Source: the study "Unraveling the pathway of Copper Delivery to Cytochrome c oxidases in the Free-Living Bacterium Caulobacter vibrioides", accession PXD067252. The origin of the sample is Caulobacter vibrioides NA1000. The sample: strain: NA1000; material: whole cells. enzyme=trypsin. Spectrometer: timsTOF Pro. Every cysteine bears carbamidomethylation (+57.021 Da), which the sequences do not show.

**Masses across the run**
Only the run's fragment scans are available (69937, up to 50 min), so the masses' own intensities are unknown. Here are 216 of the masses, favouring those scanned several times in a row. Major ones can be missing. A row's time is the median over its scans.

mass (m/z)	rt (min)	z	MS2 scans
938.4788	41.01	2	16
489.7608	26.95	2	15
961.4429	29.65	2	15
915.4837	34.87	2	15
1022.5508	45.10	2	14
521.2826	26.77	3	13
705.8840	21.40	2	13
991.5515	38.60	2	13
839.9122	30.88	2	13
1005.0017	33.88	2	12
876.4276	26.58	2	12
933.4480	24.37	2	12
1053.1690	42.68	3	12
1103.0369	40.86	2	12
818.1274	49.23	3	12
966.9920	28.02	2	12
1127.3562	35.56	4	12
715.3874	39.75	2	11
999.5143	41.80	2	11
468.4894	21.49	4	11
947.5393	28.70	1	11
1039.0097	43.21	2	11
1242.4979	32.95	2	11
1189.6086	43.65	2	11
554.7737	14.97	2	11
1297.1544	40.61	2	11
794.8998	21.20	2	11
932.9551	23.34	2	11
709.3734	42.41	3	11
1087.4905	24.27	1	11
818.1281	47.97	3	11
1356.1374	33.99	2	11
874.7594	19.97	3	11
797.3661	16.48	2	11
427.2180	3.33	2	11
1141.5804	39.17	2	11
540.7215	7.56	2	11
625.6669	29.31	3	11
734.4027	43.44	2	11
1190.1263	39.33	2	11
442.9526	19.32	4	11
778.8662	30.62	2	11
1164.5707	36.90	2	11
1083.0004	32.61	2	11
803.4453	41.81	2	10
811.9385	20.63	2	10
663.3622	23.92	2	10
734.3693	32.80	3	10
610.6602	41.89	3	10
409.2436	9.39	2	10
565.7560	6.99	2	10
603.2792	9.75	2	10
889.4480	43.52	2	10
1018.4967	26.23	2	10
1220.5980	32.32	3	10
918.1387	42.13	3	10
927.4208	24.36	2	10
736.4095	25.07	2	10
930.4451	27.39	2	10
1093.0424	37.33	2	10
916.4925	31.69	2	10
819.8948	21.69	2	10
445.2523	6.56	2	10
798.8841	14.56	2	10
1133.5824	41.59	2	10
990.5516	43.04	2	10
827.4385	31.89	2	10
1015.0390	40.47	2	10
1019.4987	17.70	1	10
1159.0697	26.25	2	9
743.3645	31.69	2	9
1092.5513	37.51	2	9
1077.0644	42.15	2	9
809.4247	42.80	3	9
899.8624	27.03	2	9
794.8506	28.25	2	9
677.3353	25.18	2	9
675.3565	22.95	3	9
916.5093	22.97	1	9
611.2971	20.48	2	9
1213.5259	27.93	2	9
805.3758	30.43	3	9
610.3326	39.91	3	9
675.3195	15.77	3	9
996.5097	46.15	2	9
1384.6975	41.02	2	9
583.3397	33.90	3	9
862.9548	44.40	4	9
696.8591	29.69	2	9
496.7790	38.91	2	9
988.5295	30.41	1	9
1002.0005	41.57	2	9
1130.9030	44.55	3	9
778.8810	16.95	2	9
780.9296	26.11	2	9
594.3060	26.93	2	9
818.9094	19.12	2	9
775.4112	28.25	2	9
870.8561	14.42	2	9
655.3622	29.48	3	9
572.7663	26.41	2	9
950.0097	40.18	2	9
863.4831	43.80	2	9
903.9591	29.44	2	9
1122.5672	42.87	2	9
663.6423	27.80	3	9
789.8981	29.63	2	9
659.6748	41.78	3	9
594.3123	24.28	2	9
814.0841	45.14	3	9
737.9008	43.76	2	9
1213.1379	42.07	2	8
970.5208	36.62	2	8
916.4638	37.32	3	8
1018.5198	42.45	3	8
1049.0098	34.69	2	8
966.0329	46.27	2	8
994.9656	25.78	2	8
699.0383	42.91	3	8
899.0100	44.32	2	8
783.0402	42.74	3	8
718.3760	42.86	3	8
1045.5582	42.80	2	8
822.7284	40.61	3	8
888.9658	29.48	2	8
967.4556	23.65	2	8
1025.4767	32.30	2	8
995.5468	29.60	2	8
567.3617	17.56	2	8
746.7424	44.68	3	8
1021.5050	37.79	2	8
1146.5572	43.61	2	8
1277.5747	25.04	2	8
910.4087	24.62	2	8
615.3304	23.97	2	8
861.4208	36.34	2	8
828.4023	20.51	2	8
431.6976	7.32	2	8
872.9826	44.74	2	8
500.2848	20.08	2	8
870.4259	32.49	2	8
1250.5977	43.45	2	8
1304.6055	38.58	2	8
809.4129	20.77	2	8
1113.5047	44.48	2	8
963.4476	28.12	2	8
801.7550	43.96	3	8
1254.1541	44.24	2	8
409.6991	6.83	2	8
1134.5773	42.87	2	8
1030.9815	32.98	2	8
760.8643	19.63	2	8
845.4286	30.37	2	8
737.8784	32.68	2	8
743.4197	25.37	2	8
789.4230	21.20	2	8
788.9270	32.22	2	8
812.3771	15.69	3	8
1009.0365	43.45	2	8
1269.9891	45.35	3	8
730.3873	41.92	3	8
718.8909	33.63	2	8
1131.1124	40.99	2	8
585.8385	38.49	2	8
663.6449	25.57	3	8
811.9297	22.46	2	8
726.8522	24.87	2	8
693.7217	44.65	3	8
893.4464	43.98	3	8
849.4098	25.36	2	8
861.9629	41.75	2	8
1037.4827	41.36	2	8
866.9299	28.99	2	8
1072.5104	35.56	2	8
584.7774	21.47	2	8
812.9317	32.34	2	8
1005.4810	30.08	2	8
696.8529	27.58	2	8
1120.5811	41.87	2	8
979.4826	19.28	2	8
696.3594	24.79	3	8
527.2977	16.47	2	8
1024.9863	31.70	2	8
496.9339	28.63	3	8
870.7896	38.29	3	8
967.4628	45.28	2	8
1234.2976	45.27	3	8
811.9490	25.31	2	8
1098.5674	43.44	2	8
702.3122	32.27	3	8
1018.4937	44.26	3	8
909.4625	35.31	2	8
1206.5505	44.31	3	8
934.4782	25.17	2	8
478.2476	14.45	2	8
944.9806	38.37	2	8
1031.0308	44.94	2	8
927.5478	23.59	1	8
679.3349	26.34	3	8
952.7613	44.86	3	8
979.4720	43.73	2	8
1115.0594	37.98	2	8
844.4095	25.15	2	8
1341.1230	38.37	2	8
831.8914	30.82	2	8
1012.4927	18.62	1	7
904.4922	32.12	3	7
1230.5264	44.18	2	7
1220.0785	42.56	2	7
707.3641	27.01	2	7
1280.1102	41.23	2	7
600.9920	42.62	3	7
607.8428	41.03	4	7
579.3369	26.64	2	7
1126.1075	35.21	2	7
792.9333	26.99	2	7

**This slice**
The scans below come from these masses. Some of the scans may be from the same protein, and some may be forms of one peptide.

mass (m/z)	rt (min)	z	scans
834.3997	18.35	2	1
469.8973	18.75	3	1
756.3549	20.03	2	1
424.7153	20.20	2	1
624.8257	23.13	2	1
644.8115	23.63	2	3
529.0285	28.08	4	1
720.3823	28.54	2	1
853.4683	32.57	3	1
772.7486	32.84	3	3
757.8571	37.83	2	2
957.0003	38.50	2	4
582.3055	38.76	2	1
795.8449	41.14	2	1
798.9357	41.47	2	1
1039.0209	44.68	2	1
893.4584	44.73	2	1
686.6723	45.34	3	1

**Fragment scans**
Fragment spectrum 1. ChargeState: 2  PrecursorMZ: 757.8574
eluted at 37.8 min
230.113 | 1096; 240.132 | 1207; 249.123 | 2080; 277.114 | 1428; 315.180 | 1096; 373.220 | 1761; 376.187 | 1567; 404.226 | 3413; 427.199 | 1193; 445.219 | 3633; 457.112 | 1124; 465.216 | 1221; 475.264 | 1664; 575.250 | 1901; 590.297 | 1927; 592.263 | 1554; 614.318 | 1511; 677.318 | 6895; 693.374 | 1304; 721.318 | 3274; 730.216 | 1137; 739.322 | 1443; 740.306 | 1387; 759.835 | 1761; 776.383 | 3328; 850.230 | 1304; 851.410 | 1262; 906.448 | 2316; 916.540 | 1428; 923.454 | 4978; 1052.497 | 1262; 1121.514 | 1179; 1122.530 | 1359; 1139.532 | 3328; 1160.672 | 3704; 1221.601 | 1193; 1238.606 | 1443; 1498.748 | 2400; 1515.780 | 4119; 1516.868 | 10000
Proposed sequence: EFVSEFVSDAATGR, 99%
Peak assignments: {"y4": 404.226, "y5": 475.264, "y6": 590.297, "y7": 677.318, "y8": 776.383, "y9": 923.454, "y10": 1052.497, "y11": 1139.532, "y12": 1238.606, "b2": 277.114, "b3": 376.187, "b5": 592.263, "b6": 739.322, "y3-H2O": 315.180, "y9-NH3": 906.448, "y11-H2O": 1121.514, "b6-H2O": 721.318, "a2": 249.123, "int ATG": 230.113}

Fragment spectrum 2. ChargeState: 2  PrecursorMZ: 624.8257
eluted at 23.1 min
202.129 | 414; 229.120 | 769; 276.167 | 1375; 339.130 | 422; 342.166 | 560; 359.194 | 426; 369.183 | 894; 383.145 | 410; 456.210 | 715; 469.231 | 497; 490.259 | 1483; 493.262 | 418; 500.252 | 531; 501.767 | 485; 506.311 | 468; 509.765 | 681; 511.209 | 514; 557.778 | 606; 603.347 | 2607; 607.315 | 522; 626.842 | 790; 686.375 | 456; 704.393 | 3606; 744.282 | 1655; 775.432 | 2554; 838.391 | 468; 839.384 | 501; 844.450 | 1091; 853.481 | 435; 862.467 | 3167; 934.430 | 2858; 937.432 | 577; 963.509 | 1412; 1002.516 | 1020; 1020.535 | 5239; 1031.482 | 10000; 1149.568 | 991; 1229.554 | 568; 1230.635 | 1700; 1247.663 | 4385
Proposed sequence: VEGTSATIVDTR, 99%
Peak assignments: {"y2": 276.167, "y4": 490.259, "y5": 603.347, "y6": 704.393, "y7": 775.432, "y8": 862.467, "y9": 963.509, "y10": 1020.535, "y11": 1149.568, "b2": 229.120, "y6-H2O": 686.375, "y8-H2O": 844.450, "y10-H2O": 1002.516, "y10-H2O++": 501.767, "b4-H2O": 369.183, "b5-H2O": 456.210}

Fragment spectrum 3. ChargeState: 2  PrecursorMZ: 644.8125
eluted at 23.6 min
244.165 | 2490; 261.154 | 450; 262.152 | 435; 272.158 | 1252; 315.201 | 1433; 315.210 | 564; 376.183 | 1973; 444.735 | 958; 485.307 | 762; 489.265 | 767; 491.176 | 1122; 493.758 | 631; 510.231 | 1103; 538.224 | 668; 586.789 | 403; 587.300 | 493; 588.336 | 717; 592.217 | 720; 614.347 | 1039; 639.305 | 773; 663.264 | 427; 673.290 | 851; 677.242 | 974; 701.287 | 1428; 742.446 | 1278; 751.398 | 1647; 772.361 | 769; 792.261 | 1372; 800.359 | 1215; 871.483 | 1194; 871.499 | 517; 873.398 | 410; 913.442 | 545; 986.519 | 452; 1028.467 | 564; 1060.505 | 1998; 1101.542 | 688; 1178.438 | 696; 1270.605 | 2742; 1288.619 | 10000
Proposed sequence: WVEGRDGAGWR, 60%; alternatively something else, 40%
Peak assignments: {"y4": 489.265, "b7": 800.359, "precursor": 1288.619}
Probably mixed in: AVTPDYDADDEKEAVAPK (3+), giving y2 244.165, b3 272.158, y3 315.201, y5 485.307, y6 614.347, y7 742.446, y8 871.483, y9 986.519, y10 1101.542

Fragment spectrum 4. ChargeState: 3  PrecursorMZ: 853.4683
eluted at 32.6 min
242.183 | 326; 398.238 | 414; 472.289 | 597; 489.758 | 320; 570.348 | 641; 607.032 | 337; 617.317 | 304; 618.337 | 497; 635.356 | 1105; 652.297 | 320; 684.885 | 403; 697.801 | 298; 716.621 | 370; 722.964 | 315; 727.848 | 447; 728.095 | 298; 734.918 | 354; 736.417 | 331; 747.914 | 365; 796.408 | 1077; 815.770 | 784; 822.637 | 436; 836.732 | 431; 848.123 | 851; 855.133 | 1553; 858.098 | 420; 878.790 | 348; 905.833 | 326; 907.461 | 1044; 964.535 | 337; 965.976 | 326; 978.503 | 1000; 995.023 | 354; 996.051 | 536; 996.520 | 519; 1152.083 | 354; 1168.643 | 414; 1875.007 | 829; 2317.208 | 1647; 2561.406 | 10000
Proposed sequence: IKGASIN[Deamidated]GVKPTAQTIASGQYPLSR, 55%; alternatively IKGASINGVKPTAQ[Deamidated]TIASGQYPLSR, 30%; alternatively something else, 15%
The peaks do not settle the modification site.
Peak assignments under the best match: {"y4": 472.289, "y5": 635.356, "y8": 907.461, "y9": 978.503, "y9++": 489.758, "y19++": 995.023, "y23": 2317.208, "y24+++": 815.770, "b2": 242.183, "y5-NH3": 618.337, "int KPTA": 398.238}

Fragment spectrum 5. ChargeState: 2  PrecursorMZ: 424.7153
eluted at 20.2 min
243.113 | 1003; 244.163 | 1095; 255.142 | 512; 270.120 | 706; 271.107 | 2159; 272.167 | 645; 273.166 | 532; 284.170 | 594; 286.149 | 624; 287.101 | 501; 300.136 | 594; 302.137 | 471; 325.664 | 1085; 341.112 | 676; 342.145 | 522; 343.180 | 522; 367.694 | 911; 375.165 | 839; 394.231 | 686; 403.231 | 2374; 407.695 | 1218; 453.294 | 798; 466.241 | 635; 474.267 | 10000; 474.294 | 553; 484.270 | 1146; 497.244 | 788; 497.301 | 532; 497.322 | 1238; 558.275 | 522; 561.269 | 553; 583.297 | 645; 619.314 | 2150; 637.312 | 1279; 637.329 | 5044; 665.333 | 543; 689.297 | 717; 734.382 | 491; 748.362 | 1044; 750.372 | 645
Proposed sequence: NPYALDR, 95%
Peak assignments: {"y3": 403.231, "y4": 474.267, "y5": 637.329, "y6": 734.382, "y6++": 367.694, "b3": 375.165, "y5-H2O": 619.314}

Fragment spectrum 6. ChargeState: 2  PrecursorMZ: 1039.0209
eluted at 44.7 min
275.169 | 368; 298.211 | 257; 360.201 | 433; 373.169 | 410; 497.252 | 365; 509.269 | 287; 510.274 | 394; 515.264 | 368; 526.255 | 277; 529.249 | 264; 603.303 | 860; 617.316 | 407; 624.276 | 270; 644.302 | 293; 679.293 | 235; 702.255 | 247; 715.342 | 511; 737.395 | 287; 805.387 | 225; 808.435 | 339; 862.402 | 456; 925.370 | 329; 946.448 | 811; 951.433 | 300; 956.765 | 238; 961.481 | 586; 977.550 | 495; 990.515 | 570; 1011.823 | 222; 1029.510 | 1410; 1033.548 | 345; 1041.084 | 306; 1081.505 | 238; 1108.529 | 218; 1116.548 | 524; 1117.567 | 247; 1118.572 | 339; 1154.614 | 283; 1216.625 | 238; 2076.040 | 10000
Proposed sequence: GVAWTEAFVGLNQTGWGQR, 90%
Peak assignments: {"y3": 360.201, "y5": 603.303, "y8": 946.448, "y10": 1116.548, "b5": 515.264, "b6": 644.302, "b7": 715.342, "b8": 862.402, "b9": 961.481, "y4-NH3": 529.249, "b5-H2O": 497.252}

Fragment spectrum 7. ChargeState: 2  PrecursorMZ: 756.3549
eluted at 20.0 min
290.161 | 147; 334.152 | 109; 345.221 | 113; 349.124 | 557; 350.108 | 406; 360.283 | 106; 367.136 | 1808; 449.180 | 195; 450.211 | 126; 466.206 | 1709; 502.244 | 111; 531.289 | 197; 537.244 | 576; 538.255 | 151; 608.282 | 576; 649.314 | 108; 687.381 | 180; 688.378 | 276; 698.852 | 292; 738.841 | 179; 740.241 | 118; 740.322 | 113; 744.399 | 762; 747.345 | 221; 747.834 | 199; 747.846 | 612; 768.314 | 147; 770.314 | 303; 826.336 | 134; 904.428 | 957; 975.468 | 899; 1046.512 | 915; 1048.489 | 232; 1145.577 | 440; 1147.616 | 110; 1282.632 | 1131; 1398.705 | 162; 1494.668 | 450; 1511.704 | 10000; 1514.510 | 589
Proposed sequence: DNHVAACGGVGEAVR, 99%
Peak assignments: {"y3": 345.221, "y5": 531.289, "y7": 687.381, "y8": 744.399, "y9": 904.428, "y10": 975.468, "y11": 1046.512, "y12": 1145.577, "y13": 1282.632, "y14++": 698.852, "b3": 367.136, "b4": 466.206, "b5": 537.244, "b6": 608.282, "b7": 768.314, "b3-H2O": 349.124, "b3-NH3": 350.108, "b4-NH3": 449.180, "precursor-H2O++": 747.345, "precursor-NH3++": 747.846, "precursor": 1511.704}

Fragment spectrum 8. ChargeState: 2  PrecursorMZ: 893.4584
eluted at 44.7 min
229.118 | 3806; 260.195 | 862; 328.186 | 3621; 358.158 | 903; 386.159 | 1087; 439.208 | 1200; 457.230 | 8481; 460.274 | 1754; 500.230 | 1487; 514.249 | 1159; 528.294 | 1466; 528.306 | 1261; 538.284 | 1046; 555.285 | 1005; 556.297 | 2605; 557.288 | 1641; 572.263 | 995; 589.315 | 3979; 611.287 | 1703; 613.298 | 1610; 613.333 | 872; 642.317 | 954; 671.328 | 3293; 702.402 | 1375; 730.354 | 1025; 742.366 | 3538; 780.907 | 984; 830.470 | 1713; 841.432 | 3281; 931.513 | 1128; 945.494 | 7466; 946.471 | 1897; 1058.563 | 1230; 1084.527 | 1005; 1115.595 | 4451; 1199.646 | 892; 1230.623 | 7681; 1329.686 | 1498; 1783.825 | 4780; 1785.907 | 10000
Proposed sequence: VEVEVDGLDQLEEALK, 99%
Peak assignments: {"y2": 260.195, "y4": 460.274, "y5": 589.315, "y6": 702.402, "y7": 830.470, "y8": 945.494, "y9": 1058.563, "y10": 1115.595, "y11": 1230.623, "y12": 1329.686, "b2": 229.118, "b3": 328.186, "b4": 457.230, "b5": 556.297, "b6": 671.328, "b8": 841.432, "b10": 1084.527, "b5-H2O": 538.284, "a5": 528.306, "precursor": 1785.907, "int EVE": 358.158}

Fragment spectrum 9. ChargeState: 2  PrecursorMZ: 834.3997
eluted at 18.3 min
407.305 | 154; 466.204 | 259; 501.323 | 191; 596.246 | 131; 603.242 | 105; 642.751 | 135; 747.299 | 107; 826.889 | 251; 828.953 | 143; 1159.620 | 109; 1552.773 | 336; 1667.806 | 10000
Proposed sequence: DNHVAACGGVGEAVRR, 60%; alternatively something else, 40%
Peak assignments: {"y4": 501.323, "y15": 1552.773, "b4": 466.204, "precursor": 1667.806}

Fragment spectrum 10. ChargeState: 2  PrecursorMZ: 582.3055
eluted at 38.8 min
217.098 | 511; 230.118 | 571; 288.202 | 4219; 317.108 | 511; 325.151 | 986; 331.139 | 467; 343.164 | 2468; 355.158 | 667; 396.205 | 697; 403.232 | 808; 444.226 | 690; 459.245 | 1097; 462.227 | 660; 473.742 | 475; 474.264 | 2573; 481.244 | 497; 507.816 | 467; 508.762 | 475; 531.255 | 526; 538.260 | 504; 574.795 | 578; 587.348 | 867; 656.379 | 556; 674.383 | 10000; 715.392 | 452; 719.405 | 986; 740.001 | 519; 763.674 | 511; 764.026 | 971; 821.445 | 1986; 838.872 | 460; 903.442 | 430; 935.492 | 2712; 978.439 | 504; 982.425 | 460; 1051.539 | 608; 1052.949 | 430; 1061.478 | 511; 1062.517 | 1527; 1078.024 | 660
Proposed sequence: LDNFSLADLR, 99%
Peak assignments: {"y2": 288.202, "y3": 403.232, "y4": 474.264, "y5": 587.348, "y6": 674.383, "y7": 821.445, "y8": 935.492, "b3": 343.164, "y6-H2O": 656.379, "y8-H2O++": 459.245, "b3-H2O": 325.151}

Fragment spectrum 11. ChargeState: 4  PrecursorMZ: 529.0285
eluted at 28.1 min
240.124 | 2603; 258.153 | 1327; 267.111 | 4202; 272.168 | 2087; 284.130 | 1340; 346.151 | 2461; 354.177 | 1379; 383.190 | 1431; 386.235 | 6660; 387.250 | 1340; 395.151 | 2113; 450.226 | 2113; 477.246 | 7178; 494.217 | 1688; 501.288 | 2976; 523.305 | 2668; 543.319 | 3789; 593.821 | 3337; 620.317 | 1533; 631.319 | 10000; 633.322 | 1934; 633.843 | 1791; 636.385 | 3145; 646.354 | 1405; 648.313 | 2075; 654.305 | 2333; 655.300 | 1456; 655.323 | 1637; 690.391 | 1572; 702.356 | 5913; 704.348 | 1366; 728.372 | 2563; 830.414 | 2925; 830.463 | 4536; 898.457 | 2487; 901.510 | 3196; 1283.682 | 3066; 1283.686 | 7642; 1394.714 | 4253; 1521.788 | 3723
Proposed sequence: HEPLPGAQPGEVAGHLHPAAK, 99%
Peak assignments: {"y4": 386.235, "y5": 523.305, "y6": 636.385, "y8": 830.463, "y9": 901.510, "y12++": 593.821, "y13": 1283.686, "b2": 267.111, "b4": 477.246, "b6": 631.319, "b7": 702.356, "b8": 830.414, "y13-NH3++": 633.843, "y14-NH3": 1394.714, "y16-H2O": 1521.788, "b3-H2O": 346.151, "b13-H2O++": 633.322, "int PGAQ": 354.177, "int PGEV": 383.190}

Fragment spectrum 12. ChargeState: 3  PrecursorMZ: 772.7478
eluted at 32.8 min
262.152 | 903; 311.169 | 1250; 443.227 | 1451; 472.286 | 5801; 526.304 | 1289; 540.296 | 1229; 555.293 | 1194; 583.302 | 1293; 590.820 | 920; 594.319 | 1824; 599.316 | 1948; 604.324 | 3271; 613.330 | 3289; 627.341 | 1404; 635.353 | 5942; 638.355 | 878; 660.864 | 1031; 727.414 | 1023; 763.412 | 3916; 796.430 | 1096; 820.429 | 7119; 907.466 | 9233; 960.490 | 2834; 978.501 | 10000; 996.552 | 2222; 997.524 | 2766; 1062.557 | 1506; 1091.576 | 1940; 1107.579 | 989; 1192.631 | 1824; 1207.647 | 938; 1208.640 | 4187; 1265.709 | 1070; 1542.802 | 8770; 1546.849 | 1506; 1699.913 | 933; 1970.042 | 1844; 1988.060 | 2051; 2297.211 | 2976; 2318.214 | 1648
Proposed sequence: GASINGVKPTAQTIASGQYPLSR, 99%
Peak assignments: {"y2": 262.152, "y4": 472.286, "y5": 635.353, "y6": 763.412, "y7": 820.429, "y8": 907.466, "y9": 978.501, "y10": 1091.576, "y11": 1192.631, "y19": 1988.060, "b5": 443.227, "b7": 599.316, "b8": 727.414, "b11": 996.552, "b13++": 613.330, "y9-H2O": 960.490, "y16-H2O": 1699.913, "y19-H2O": 1970.042, "b4-H2O": 311.169, "b12-NH3": 1107.579, "b13-H2O": 1207.647, "b13-NH3": 1208.640, "b13-H2O++": 604.324, "b14-H2O++": 660.864, "b22-H2O++": 1062.557}

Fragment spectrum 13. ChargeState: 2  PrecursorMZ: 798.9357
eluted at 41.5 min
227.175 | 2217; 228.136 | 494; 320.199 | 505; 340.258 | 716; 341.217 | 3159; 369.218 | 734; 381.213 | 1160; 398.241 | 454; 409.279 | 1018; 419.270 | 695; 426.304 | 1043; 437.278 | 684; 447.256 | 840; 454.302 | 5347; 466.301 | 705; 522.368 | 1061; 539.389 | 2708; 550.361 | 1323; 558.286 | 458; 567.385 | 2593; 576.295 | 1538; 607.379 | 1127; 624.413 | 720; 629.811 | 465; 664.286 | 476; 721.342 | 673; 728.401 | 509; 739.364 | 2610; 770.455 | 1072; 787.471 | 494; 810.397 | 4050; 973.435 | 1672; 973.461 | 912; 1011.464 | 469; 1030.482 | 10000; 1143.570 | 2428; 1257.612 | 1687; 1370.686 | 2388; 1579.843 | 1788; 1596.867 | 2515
Proposed sequence: LLLNLGYAYEQATK, 99%
Peak assignments: {"y4": 447.256, "y5": 576.295, "y6": 739.364, "y7": 810.397, "y8": 973.461, "y9": 1030.482, "y10": 1143.570, "y11": 1257.612, "y12": 1370.686, "b2": 227.175, "b3": 340.258, "b4": 454.302, "b5": 567.385, "b6": 624.413, "b7": 787.471, "y5-H2O": 558.286, "y6-H2O": 721.342, "b4-NH3": 437.278, "b5-NH3": 550.361, "b6-NH3": 607.379, "a4": 426.304, "a5": 539.389, "precursor": 1596.867, "int LN": 228.136, "int LLN": 341.217, "int LNLG": 398.241}

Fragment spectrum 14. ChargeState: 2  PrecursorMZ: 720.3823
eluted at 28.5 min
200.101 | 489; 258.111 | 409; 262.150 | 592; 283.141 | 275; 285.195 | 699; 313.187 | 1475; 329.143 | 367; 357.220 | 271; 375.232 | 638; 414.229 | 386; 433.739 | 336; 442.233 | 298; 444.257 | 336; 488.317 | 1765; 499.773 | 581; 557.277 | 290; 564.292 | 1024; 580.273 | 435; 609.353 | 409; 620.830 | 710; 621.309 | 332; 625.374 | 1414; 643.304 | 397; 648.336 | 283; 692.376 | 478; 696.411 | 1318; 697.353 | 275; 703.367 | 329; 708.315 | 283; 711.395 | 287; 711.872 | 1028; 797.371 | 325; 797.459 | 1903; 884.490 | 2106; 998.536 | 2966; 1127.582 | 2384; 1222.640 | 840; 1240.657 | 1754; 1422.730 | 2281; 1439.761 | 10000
Proposed sequence: GAAIENSTAHLLSR, 99%
Peak assignments: {"y2": 262.150, "y3": 375.232, "y4": 488.317, "y5": 625.374, "y6": 696.411, "y7": 797.459, "y8": 884.490, "y9": 998.536, "y9++": 499.773, "y10": 1127.582, "y10++": 564.292, "y11": 1240.657, "y11++": 620.830, "b3": 200.101, "b4": 313.187, "b5": 442.233, "b7": 643.304, "y3-H2O": 357.220, "y8-H2O++": 433.739, "y11-H2O": 1222.640, "b9-H2O": 797.371, "precursor-NH3++": 711.872, "precursor": 1439.761}

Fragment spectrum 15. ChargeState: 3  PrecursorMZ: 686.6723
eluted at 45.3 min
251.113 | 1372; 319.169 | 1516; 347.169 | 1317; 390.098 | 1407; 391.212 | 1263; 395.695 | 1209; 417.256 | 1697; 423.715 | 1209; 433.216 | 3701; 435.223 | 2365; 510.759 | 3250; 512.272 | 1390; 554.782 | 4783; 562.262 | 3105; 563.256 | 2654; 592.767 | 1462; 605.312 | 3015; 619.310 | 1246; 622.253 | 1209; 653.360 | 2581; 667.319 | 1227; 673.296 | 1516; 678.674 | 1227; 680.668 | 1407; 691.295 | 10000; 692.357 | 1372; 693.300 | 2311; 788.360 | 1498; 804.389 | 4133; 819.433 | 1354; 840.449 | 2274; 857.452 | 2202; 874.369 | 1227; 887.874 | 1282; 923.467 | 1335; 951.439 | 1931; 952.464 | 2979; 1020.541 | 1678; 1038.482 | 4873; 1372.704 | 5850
Proposed sequence: TPNALGVFGYSFLEENGSR, 99%
Peak assignments: {"y3": 319.169, "y4": 433.216, "y5": 562.262, "y6": 691.295, "y7": 804.389, "y8": 951.439, "y9": 1038.482, "b7": 653.360, "b9": 857.452, "y6-H2O": 673.296, "y10-NH3++": 592.767, "precursor-H2O+++": 680.668}

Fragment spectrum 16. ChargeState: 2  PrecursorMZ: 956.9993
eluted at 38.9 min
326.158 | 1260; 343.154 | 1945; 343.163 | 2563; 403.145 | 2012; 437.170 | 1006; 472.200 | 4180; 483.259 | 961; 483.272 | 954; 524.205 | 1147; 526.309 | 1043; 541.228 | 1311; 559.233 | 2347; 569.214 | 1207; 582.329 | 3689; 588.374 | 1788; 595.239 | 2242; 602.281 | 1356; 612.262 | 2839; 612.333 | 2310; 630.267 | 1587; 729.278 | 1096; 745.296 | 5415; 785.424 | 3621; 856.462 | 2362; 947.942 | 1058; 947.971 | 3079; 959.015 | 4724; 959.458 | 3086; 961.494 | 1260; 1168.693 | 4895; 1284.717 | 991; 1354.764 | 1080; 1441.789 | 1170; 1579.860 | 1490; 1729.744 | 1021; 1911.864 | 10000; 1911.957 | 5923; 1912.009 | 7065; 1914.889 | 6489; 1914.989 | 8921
Proposed sequence: DNIESADPLPTTAGSLALK, 90%
Peak assignments: {"y6": 588.374, "y12": 1168.693, "y14": 1354.764, "y15": 1441.789, "b3": 343.163, "b4": 472.200, "b5": 559.233, "b6": 630.267, "b7": 745.296, "b5-H2O": 541.228, "b6-H2O": 612.262, "a6": 602.281, "int ESAD": 403.145}

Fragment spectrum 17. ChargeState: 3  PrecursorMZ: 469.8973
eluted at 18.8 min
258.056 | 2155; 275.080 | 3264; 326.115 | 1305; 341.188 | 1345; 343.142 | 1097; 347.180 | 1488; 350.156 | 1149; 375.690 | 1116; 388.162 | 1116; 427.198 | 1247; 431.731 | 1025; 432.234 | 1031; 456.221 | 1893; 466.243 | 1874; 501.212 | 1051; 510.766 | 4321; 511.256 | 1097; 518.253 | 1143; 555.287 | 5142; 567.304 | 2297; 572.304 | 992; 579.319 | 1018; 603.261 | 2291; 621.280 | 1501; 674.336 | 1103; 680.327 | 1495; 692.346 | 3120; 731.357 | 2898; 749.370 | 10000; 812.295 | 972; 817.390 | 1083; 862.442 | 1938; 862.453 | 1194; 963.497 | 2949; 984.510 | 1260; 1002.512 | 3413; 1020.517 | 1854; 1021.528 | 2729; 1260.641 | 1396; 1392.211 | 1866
Proposed sequence: not identified

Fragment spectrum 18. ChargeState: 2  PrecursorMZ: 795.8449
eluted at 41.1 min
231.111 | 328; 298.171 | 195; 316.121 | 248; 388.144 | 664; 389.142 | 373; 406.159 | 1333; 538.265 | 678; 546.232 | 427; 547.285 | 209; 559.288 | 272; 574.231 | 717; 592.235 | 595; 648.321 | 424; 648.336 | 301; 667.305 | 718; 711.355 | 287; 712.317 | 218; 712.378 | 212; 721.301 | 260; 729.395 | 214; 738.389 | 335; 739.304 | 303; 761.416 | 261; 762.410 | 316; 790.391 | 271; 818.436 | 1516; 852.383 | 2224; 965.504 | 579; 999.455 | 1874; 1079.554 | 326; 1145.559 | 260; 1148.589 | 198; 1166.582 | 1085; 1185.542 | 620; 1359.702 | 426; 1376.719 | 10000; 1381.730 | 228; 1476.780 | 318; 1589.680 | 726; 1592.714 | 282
Proposed sequence: EFEWFGQESFER, 90%
Peak assignments: {"y4": 538.265, "y5": 667.305, "y7": 852.383, "y8": 999.455, "y9": 1185.542, "b3": 406.159, "b4": 592.235, "b5": 739.304, "b3-H2O": 388.144, "b4-H2O": 574.231, "b5-H2O": 721.301}
Probably mixed in: IVPLSNFGITTVDGR (2+), giving y5 547.285, y7 761.416, y8 818.436, y9 965.504, y10 1079.554, y11 1166.582, y13 1376.719

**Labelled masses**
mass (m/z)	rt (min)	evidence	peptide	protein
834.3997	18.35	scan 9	DNHVAACGGVGEAVRR (uncertain)	Probable nicotinate-nucleotide pyrophosphorylase [carboxylating] (A0A0H3CB69), if the peptide is right
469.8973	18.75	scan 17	not assigned	-
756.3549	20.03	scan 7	DNHVAACGGVGEAVR	Probable nicotinate-nucleotide pyrophosphorylase [carboxylating] (A0A0H3CB69)
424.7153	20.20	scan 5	NPYALDR	Enantioselective peptide amidase (A0A0H3C9E2)
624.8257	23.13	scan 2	VEGTSATIVDTR	Probable nicotinate-nucleotide pyrophosphorylase [carboxylating] (A0A0H3CB69)
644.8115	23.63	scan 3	WVEGRDGAGWR (uncertain)	DUF2490 domain-containing protein (A0A0H3C723), if the peptide is right
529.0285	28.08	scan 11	HEPLPGAQPGEVAGHLHPAAK	DNA ligase-associated metallophosphoesterase (A0A0H3CB61)
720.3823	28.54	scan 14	GAAIENSTAHLLSR	TetR-family transcriptional regulator (A0A0H3C918)
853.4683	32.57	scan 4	IKGASIN[Deamidated]GVKPTAQTIASGQYPLSR (site uncertain)	Phosphate-binding protein (A0A0H3C9T4)
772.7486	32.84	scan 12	GASINGVKPTAQTIASGQYPLSR	Phosphate-binding protein (A0A0H3C9T4)
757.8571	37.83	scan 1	EFVSEFVSDAATGR	Phosphate-binding protein (A0A0H3C9T4)
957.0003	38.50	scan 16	DNIESADPLPTTAGSLALK	Enantioselective peptide amidase (A0A0H3C9E2)
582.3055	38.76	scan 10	LDNFSLADLR	Probable nicotinate-nucleotide pyrophosphorylase [carboxylating] (A0A0H3CB69)
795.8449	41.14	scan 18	EFEWFGQESFER	Enantioselective peptide amidase (A0A0H3C9E2)
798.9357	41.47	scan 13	LLLNLGYAYEQATK	Enantioselective peptide amidase (A0A0H3C9E2)
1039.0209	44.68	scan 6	GVAWTEAFVGLNQTGWGQR	DUF2490 domain-containing protein (A0A0H3C723)
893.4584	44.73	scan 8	VEVEVDGLDQLEEALK	Probable nicotinate-nucleotide pyrophosphorylase [carboxylating] (A0A0H3CB69)
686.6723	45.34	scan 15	TPNALGVFGYSFLEENGSR	Phosphate-binding protein (A0A0H3C9T4)

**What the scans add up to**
- Scans 1, 4, 12 and 15: 4 peptides of Phosphate-binding protein (CCNA_01583, A0A0H3C9T4). These scans cover residues 236-279 and 298-311 of its 346 residues.
- Scans 2, 7, 8 and 10: 4 peptides of Probable nicotinate-nucleotide pyrophosphorylase [carboxylating] (CCNA_03009, A0A0H3CB69). These scans cover residues 126-137, 171-185, 197-212 and 220-229 of its 282 residues. Scan 9 may belong here too.
- Scans 5, 13, 16 and 18: 4 peptides of Enantioselective peptide amidase (CCNA_02558, A0A0H3C9E2). These scans cover residues 113-131, 182-188, 391-402 and 502-515 of its 528 residues.